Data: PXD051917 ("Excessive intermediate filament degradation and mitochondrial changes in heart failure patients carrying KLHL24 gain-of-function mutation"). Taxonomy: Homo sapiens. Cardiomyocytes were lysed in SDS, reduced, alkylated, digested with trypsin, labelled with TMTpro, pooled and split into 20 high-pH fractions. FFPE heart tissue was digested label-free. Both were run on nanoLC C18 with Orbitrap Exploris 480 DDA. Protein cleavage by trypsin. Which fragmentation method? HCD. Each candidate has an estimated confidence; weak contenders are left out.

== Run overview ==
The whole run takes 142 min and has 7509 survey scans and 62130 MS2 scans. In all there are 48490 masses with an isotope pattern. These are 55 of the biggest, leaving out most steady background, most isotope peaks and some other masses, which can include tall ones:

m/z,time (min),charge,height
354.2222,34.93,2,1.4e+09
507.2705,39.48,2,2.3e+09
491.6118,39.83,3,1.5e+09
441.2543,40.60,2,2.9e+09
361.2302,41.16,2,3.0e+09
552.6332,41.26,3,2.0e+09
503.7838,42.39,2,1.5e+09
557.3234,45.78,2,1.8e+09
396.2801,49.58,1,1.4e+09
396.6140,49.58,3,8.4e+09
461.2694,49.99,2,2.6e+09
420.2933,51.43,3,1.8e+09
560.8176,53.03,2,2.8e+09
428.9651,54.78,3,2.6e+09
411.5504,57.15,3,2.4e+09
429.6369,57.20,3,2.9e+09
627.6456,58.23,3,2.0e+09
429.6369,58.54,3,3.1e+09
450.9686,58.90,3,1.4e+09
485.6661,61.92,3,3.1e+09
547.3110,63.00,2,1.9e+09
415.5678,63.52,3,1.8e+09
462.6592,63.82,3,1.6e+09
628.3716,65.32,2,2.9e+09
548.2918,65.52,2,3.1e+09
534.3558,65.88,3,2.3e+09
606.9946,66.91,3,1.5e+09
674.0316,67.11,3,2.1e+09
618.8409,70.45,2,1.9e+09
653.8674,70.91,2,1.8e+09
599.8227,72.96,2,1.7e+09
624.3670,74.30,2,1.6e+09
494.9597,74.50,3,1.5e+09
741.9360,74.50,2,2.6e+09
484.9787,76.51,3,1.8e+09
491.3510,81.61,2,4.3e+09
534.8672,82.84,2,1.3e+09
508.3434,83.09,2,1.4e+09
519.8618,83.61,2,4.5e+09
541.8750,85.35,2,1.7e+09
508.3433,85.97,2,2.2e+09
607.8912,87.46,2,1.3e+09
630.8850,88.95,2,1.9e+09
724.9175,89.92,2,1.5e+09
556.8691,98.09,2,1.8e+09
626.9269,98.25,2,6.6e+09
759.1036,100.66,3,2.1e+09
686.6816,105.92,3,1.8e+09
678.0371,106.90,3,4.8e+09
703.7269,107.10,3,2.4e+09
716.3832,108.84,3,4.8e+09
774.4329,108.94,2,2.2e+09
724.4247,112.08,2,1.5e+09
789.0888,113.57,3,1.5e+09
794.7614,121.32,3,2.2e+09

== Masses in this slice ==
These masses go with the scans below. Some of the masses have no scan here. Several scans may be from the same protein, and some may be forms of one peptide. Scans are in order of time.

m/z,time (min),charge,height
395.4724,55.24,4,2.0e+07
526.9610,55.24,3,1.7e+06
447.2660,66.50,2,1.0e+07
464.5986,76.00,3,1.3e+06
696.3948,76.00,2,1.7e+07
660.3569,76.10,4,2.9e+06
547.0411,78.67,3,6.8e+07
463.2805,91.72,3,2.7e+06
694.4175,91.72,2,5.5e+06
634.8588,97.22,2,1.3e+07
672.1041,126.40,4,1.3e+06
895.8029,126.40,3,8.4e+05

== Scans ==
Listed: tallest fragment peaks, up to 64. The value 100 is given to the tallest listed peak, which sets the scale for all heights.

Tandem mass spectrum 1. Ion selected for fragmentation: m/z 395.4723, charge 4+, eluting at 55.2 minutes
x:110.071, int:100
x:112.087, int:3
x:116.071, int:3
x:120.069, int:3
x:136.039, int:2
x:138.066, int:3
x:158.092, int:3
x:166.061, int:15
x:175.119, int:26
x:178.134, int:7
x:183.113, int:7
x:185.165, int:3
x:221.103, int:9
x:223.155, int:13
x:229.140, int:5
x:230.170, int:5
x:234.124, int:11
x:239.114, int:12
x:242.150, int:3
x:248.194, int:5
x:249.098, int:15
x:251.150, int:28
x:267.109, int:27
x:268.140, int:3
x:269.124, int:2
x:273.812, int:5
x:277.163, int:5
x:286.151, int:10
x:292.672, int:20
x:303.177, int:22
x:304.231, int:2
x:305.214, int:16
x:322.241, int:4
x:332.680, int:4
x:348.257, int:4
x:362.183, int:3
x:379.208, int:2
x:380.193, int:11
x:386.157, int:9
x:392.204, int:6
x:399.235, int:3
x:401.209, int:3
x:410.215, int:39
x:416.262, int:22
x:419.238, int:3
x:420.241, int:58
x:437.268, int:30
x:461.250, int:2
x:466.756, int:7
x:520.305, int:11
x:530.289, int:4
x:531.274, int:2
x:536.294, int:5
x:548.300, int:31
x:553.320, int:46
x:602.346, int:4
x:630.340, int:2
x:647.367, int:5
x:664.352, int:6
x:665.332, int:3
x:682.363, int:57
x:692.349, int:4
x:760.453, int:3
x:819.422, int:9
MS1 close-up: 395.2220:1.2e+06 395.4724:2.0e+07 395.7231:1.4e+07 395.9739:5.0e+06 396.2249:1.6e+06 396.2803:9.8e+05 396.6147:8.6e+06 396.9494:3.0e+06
Proposed peptides:
1. [TMTpro]-DQVLHEHIQR 0.99
Source protein: GTPase-activating protein and VPS9 domain-containing protein 1 (GAPVD1, Q14C86)
Fragment annotation: imm(H) = 110.071, imm(R-NH3) = 112.087, y1-NH3 = 158.092, y1 = 175.119, int LH-CO = 223.155, int HE-CO = 239.114, int IQ = 242.150, int HE-H2O = 249.098, int LH = 251.150, int HE = 267.109, y6 3+ = 273.812, y4 2+ = 277.163, y2-NH3 = 286.151, y2 = 303.177, tag ion = 305.214, y5-H2O 2+ = 332.680, int LHE-H2O = 362.183, int HIQ = 379.208, int LHE = 380.193, y3-NH3 = 399.235, y6-H2O 2+ = 401.209, y6 2+ = 410.215, y3 = 416.262, b1 = 420.241, y7 2+ = 466.756, a2 = 520.305, b2-H2O = 530.289, b2-NH3 = 531.274, y4-NH3 = 536.294, b2 = 548.300, y4 = 553.320, b3-NH3 = 630.340, b3 = 647.367, y5-H2O = 664.352, y5-NH3 = 665.332, y5 = 682.363, b4 = 760.453, y6 = 819.422

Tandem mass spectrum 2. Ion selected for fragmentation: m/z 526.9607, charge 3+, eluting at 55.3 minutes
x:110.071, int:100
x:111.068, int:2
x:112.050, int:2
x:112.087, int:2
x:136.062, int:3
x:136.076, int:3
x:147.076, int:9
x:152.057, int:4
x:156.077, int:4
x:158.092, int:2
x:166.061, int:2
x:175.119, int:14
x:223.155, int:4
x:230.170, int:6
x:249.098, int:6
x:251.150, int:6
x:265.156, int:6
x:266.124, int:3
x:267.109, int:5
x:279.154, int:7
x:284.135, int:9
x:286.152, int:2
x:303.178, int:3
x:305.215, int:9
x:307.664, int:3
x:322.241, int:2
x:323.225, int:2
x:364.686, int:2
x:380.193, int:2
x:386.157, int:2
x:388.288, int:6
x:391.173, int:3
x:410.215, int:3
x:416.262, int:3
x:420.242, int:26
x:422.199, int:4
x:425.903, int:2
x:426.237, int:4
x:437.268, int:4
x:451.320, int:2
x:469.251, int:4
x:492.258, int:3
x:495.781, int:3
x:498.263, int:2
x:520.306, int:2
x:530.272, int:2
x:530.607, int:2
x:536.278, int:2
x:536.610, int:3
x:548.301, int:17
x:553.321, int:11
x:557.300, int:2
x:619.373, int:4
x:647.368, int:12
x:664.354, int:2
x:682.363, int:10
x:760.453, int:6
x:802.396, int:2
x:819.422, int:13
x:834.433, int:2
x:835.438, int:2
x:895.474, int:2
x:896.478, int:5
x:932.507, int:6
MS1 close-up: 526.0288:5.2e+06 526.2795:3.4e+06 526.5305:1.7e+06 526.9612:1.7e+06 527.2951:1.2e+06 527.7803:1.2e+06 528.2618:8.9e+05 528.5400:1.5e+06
Same neutral mass as scan 1, in a different charge state and at about the same time. Recurring here: scan 1's b4, y1, y2, y3, y4, y5, y6 and y6 2+.
Proposed peptides:
1. [TMTpro]-DQVLHEHIQR 0.99
Source protein: GTPase-activating protein and VPS9 domain-containing protein 1 (GAPVD1, Q14C86)
Fragment annotation: imm(H) = 110.071, imm(R-NH3) = 112.087, y1-NH3 = 158.092, y1 = 175.119, int LH-CO = 223.155, int HE-H2O = 249.098, int LH = 251.150, int HE = 267.109, y2-NH3 = 286.152, y2 = 303.178, tag ion = 305.215, int LHE = 380.193, y6 2+ = 410.215, y3 = 416.262, b1 = 420.242, a2 = 520.306, b2 = 548.301, y4 = 553.321, a3 = 619.373, b3 = 647.368, y5-H2O = 664.354, y5 = 682.363, b4 = 760.453, y6-NH3 = 802.396, y6 = 819.422, y7 = 932.507

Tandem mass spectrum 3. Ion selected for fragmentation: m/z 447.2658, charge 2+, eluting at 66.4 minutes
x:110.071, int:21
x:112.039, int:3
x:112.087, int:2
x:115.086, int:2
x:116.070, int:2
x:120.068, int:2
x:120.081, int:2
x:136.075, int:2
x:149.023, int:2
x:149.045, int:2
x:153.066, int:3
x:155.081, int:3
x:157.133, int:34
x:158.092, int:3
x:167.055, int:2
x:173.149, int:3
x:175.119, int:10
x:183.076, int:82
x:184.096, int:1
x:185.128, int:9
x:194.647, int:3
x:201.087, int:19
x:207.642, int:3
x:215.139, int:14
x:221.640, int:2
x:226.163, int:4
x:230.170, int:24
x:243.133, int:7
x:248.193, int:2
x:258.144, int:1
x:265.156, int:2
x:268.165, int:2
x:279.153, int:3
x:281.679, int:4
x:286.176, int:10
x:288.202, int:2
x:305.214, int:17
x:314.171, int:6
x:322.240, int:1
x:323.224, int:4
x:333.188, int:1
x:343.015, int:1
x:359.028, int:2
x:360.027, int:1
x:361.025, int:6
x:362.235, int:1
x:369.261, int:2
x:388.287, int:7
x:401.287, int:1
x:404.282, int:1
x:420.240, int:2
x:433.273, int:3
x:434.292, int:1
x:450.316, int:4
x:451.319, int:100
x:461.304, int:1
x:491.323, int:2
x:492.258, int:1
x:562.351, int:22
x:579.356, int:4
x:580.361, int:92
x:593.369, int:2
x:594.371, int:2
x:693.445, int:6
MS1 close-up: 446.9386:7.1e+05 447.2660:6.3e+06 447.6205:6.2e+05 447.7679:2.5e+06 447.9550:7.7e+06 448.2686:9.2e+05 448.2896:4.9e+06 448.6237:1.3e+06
Proposed peptides: none found

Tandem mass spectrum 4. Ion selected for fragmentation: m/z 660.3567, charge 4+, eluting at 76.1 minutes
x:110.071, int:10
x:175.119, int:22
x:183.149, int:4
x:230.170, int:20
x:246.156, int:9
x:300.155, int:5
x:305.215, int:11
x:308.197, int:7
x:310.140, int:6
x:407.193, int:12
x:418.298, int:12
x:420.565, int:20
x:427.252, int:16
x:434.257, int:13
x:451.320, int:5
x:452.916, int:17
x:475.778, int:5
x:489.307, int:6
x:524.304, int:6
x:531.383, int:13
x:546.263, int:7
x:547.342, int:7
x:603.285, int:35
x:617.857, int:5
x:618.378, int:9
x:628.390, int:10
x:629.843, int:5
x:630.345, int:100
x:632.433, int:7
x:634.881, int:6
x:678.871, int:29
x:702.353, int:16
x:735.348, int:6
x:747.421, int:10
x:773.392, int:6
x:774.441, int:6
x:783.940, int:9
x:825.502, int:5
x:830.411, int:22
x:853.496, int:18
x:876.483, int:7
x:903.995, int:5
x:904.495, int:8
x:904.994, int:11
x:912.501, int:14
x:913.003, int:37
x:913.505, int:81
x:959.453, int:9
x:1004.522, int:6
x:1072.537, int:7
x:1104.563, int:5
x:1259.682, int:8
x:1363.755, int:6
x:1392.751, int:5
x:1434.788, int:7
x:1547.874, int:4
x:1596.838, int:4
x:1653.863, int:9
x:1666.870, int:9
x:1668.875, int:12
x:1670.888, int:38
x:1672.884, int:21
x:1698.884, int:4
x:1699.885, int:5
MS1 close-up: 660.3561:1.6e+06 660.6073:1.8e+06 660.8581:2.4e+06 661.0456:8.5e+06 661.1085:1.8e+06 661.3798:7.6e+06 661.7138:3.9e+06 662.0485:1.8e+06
Proposed peptides:
1. [TMTpro]-ARPSHPPPDPPILEGAVGGNEAR 0.99
Source protein: GTPase-activating protein and VPS9 domain-containing protein 1 (GAPVD1, Q14C86)
Fragment annotation: imm(H) = 110.071, y1 = 175.119, y2 = 246.156, int LEG = 300.155, tag ion = 305.215, int PPI = 308.197, int PPD = 310.140, y9-NH3 2+ = 407.193, b9 3+ = 420.565, b5 2+ = 427.252, b10 3+ = 452.916, b6 2+ = 475.778, b7 2+ = 524.304, y5 = 546.263, y6 = 603.285, b9 2+ = 630.345, b10 2+ = 678.871, y7 = 702.353, y8 = 773.392, b12 2+ = 783.940, a5 = 825.502, y9 = 830.411, b5 = 853.496, b14 2+ = 904.994, y10 = 959.453, y11 = 1072.537, b9 = 1259.682

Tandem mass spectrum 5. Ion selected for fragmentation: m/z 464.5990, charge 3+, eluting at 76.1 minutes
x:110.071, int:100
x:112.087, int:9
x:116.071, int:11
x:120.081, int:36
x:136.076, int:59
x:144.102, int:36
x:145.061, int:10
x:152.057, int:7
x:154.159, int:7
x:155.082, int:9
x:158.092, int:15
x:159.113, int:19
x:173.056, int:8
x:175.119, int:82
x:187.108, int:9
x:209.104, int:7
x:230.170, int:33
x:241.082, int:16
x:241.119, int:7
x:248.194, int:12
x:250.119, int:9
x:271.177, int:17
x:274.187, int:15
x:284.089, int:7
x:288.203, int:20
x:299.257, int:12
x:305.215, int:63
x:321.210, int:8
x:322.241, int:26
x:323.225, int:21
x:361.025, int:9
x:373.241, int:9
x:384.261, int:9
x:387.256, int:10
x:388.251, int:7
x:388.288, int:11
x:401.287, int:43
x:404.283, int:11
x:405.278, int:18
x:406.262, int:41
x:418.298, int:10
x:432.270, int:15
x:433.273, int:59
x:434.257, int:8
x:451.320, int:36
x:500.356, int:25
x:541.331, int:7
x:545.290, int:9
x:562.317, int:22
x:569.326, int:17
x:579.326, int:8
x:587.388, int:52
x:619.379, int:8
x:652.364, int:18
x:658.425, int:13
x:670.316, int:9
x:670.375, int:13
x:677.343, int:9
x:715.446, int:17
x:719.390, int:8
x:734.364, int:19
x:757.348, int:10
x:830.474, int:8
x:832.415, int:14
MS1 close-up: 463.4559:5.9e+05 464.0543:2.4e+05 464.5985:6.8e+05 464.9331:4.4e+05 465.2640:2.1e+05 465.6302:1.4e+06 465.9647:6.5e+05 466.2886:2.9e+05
Proposed peptides:
1. [TMTpro]-QEN[Deamidated]GASVILR 0.99
Source protein: Elongation factor 1-delta (EEF1D, P29692)
Fragment annotation: imm(R-NH3) = 112.087, y1-NH3 = 158.092, y1 = 175.119, y2-NH3 = 271.177, y2 = 288.203, tag ion = 305.215, y3-NH3 = 384.261, y3 = 401.287, a1 = 405.278, b1 = 433.273, y4 = 500.356, b2-NH3 = 545.290, b2 = 562.317, y5 = 587.388, y6 = 658.425, b3 = 677.343, y7 = 715.446, b4 = 734.364, y8 = 830.474

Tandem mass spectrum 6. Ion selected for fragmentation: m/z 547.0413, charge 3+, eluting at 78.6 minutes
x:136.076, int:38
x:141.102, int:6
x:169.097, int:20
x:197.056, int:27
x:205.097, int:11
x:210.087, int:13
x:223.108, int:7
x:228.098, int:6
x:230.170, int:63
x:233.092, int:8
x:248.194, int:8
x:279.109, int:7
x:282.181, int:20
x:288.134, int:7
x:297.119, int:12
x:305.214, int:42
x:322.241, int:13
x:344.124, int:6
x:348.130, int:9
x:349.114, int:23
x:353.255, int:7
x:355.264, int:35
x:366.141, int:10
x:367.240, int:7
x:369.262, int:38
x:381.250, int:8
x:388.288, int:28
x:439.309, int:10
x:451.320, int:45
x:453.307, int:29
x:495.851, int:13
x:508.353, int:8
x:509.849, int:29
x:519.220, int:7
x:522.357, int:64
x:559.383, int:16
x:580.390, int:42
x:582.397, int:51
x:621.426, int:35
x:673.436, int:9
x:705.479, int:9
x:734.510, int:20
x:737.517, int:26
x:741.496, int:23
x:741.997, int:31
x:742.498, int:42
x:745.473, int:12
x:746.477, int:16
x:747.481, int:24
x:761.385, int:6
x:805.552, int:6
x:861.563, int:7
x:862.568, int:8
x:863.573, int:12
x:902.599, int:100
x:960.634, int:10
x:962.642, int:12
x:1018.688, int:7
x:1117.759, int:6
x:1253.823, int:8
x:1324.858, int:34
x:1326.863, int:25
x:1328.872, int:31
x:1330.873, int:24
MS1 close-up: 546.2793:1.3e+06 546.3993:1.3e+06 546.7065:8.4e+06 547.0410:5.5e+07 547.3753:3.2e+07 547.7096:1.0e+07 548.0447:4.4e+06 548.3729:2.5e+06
Proposed peptides:
1. [TMTpro]-K[TMTpro]PALVAK[TMTpro] 0.99
Source protein: Elongation factor 1-delta (EEF1D, P29692) (or a close relative)
Fragment annotation: int PAL = 282.181, tag ion = 305.214, b1 2+ = 369.262, int PALV = 381.250, y1 = 451.320, b3 2+ = 453.307, b4 2+ = 509.849, y2 = 522.357, b5 2+ = 559.383, y3 = 621.426, y4 = 734.510, b1 = 737.517, y5 = 805.552, y6 = 902.599, b4 = 1018.688, b5 = 1117.759

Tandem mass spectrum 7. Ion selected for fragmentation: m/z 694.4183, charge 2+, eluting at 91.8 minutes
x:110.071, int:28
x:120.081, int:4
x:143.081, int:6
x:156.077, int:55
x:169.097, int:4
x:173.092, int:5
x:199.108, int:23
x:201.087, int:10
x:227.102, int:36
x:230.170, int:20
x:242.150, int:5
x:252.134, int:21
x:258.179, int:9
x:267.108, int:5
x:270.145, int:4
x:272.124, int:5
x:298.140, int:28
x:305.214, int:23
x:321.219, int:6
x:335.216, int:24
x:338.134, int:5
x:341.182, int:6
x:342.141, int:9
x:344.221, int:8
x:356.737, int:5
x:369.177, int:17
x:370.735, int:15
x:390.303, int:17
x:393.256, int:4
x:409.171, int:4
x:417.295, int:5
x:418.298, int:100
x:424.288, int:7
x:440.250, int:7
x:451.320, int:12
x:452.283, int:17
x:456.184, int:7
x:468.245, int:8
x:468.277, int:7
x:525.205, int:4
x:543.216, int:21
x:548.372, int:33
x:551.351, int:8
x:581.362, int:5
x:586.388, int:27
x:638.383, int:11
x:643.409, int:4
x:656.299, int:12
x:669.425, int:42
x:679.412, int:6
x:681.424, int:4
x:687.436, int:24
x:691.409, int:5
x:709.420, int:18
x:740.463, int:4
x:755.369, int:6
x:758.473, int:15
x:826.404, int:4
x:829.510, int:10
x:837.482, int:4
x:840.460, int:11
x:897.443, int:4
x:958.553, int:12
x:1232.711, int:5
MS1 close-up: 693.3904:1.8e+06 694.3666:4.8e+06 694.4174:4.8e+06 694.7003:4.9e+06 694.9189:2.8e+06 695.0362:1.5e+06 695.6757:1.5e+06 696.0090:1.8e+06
Proposed peptides:
1. [TMTpro]-FVSAMPK[TMTpro] 0.99
Source protein: GTPase-activating protein and VPS9 domain-containing protein 1 (GAPVD1, Q14C86)
Fragment annotation: imm(F) = 120.081, tag ion = 305.214, a1 = 424.288, y1 = 451.320, b1 = 452.283, y2 = 548.372, b2 = 551.351, b3 = 638.383, y3 = 679.412, a4 = 681.424, b4-H2O = 691.409, b4 = 709.420, y5 = 837.482, b5 = 840.460
Another precursor seems to contribute: [TMTpro]-LPATAAEPEAAVISNGEH (3+), giving y1 = 156.077, y3 = 342.141, y4 = 456.184, y5 = 543.216, b3 = 586.388, y6 = 656.299, b4 = 687.436, y7 = 755.369, b5 = 758.473, y8 = 826.404, b6 = 829.510, y9 = 897.443, b7 = 958.553

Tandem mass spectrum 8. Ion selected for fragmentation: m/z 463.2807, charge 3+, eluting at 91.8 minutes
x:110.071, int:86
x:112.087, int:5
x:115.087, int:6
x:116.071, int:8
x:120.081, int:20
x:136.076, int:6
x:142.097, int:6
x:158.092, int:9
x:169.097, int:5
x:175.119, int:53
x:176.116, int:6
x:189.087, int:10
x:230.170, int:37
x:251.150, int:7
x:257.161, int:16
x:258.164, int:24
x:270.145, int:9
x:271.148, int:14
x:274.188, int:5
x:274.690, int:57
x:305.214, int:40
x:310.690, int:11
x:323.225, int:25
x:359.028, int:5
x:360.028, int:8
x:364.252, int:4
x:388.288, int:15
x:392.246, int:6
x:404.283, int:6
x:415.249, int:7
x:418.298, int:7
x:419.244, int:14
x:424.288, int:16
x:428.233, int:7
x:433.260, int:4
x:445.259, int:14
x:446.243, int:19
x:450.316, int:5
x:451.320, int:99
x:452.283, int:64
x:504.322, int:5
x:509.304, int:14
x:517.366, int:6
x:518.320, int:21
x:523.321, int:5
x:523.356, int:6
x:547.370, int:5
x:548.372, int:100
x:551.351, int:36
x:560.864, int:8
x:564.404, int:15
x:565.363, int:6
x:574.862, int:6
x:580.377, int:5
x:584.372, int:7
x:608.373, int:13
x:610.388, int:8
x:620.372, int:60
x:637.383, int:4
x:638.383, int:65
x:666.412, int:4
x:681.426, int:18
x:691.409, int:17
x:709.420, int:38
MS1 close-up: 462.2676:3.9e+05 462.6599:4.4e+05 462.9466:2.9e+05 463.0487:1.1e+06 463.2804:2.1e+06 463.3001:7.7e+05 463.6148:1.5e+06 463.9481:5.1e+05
Same neutral mass as scan 7, in a different charge state and at about the same time. Shared peaks include scan 7's b1, b2, b3, b4, y1 and y2.
Proposed peptides:
1. [TMTpro]-FVSAMPK[TMTpro] 0.99
Source protein: GTPase-activating protein and VPS9 domain-containing protein 1 (GAPVD1, Q14C86)
Fragment annotation: imm(F) = 120.081, y2 2+ = 274.690, tag ion = 305.214, y5 2+ = 419.244, a1 = 424.288, y1 = 451.320, b1 = 452.283, a2 = 523.356, y2 = 548.372, b2 = 551.351, a3 = 610.388, b3-H2O = 620.372, b3 = 638.383, a4 = 681.426, b4-H2O = 691.409, b4 = 709.420

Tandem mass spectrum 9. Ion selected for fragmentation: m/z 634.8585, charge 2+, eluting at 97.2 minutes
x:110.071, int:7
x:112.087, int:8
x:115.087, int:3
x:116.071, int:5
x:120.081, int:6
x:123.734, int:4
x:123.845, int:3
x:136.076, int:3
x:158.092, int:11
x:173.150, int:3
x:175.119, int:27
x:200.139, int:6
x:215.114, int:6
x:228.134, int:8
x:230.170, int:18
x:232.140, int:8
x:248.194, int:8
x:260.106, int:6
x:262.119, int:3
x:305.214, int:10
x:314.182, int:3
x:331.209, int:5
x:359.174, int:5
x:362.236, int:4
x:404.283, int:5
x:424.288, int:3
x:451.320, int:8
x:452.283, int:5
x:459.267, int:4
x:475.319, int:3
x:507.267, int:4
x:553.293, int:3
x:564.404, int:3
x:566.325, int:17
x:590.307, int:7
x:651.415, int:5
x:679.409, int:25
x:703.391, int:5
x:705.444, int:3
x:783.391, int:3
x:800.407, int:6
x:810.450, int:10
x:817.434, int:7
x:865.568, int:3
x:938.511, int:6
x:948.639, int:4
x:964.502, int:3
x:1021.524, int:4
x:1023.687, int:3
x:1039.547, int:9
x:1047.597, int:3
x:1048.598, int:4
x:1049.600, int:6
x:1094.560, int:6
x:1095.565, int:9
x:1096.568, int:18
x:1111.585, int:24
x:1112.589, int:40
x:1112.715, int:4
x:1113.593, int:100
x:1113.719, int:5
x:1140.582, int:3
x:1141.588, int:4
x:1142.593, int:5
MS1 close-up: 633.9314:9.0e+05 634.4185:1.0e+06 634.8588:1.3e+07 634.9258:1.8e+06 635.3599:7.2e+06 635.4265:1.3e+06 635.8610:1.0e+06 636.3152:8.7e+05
Proposed peptides:
1. [TMTpro]-FNLMQVGR 0.99
Source protein: GTPase-activating protein and VPS9 domain-containing protein 1 (GAPVD1, Q14C86)
Fragment annotation: imm(R-NH3) = 112.087, imm(F) = 120.081, y1-NH3 = 158.092, y1 = 175.119, y2-NH3 = 215.114, y2 = 232.140, tag ion = 305.214, y3-NH3 = 314.182, y3 = 331.209, int NLM = 359.174, a1 = 424.288, b1 = 452.283, y4 = 459.267, b2 = 566.325, y5 = 590.307, a3 = 651.415, b3 = 679.409, y6 = 703.391, y7-NH3 = 800.407, b4 = 810.450, y7 = 817.434, b5 = 938.511

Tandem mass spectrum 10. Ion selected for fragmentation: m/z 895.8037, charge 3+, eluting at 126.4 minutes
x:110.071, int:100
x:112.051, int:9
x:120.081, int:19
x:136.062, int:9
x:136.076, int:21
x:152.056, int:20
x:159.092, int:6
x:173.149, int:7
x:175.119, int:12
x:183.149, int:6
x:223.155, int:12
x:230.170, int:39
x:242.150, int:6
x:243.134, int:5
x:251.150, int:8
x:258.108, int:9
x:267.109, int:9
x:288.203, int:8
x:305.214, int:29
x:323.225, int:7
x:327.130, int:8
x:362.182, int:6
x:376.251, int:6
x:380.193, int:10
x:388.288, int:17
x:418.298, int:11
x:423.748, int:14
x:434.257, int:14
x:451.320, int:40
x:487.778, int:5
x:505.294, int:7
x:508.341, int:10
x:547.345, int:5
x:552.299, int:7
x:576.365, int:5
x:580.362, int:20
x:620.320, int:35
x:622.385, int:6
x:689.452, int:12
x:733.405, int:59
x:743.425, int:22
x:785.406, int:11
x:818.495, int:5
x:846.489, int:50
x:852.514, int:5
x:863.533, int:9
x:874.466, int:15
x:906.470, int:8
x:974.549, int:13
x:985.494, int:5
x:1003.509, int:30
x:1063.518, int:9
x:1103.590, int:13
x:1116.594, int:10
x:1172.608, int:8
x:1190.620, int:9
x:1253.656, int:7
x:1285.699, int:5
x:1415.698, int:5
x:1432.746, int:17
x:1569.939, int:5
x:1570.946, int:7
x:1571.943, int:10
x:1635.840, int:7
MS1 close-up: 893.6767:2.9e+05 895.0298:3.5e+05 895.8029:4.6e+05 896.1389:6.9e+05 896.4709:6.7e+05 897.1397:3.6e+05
Proposed peptides:
1. [TMTpro]-EADLLQESLEHIEMYEK[TMTpro] 0.99
Source protein: N-alpha-acetyltransferase 16, NatA auxiliary subunit (NAA16, Q6N069)
Fragment annotation: imm(H) = 110.071, imm(Y) = 136.076, int HI-CO = 223.155, int LQ = 242.150, int LE = 243.134, int HI = 251.150, int QE = 258.108, int EH = 267.109, tag ion = 305.214, int LEH-H2O = 362.182, int LEH = 380.193, b1 = 434.257, y1 = 451.320, b2 = 505.294, y2 = 580.362, b3 = 620.320, b4 = 733.405, y3 = 743.425, b11 2+ = 785.406, a5 = 818.495, b5 = 846.489, y4 = 874.466, b13 2+ = 906.470, b6 = 974.549, y5-H2O = 985.494, y5 = 1003.509, b7 = 1103.590, y6 = 1116.594, b8-H2O = 1172.608, b8 = 1190.620, y7 = 1253.656, b9-H2O = 1285.699, b10 = 1432.746

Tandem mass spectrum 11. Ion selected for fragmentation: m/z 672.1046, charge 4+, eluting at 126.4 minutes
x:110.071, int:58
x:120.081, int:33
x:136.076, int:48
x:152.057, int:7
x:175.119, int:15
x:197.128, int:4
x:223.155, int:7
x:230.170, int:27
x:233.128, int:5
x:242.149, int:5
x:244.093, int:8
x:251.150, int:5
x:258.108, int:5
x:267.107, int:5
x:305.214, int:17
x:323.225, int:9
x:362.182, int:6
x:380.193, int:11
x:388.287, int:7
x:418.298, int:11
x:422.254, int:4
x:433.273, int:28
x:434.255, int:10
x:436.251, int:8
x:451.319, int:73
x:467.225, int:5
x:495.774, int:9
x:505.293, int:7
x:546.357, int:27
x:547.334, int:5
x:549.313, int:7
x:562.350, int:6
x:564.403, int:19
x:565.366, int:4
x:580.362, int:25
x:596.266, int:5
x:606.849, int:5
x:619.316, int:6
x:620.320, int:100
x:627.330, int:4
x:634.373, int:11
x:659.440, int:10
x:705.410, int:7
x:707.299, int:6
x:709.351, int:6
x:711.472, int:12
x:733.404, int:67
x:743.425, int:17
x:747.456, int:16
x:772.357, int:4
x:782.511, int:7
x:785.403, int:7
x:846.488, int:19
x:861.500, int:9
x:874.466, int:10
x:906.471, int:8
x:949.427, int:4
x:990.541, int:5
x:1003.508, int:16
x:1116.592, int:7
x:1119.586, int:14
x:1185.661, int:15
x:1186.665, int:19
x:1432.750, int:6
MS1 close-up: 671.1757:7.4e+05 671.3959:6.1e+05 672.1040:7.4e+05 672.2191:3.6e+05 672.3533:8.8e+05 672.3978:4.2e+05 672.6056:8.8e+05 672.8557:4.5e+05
The same neutral mass as scan 10, in a different charge state and at about the same time. Shared peaks include that scan's b11 2+, b13 2+, y1, y2, y3, y4, y5 and y6.
Proposed peptides:
1. [TMTpro]-EADLLQESLEHIEMYEK[TMTpro] 0.99
Source protein: N-alpha-acetyltransferase 16, NatA auxiliary subunit (NAA16, Q6N069)
Fragment annotation: imm(H) = 110.071, imm(Y) = 136.076, int HI-CO = 223.155, int LQ = 242.149, int HI = 251.150, int QE = 258.108, int EH = 267.107, tag ion = 305.214, int LEH-H2O = 362.182, int LEH = 380.193, b1 = 434.255, y1 = 451.319, int SLEH = 467.225, b2 = 505.293, y2-H2O = 562.350, y2 = 580.362, b3 = 620.320, y7 2+ = 627.330, a4 = 705.410, b4 = 733.404, y3 = 743.425, b11 2+ = 785.403, b5 = 846.488, y4 = 874.466, b13 2+ = 906.471, y5 = 1003.508, y6 = 1116.592, b10 = 1432.750

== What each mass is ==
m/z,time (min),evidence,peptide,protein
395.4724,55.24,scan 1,[TMTpro]-DQVLHEHIQR,GAPVD1
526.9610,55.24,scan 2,[TMTpro]-DQVLHEHIQR,GAPVD1
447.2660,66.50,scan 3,unknown,-
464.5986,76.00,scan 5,[TMTpro]-QEN[Deamidated]GASVILR,EEF1D
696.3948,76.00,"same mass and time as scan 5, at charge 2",[TMTpro]-QEN[Deamidated]GASVILR,EEF1D
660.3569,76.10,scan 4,[TMTpro]-ARPSHPPPDPPILEGAVGGNEAR,GAPVD1
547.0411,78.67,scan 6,[TMTpro]-K[TMTpro]PALVAK[TMTpro],EEF1D (or a close relative)
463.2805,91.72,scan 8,[TMTpro]-FVSAMPK[TMTpro],GAPVD1
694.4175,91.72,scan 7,[TMTpro]-FVSAMPK[TMTpro],GAPVD1
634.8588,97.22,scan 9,[TMTpro]-FNLMQVGR,GAPVD1
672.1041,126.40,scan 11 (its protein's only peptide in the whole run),[TMTpro]-EADLLQESLEHIEMYEK[TMTpro],NAA16 (rests on one peptide)
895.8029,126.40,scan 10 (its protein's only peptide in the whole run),[TMTpro]-EADLLQESLEHIEMYEK[TMTpro],NAA16 (rests on one peptide)

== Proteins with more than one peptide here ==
- Scans 1, 2, 4, 7, 8 and 9: 4 peptides of GTPase-activating protein and VPS9 domain-containing protein 1 (GAPVD1, Q14C86). These scans cover residues 339-346, 848-870, 982-988 and 1341-1350 of its 1478 residues.
- Scans 5 and 6: 2 peptides of Elongation factor 1-delta (EEF1D, P29692). These scans cover residues 39-48 and 189-195 of its 281 residues. 1 of the peptides could also come from a close relative.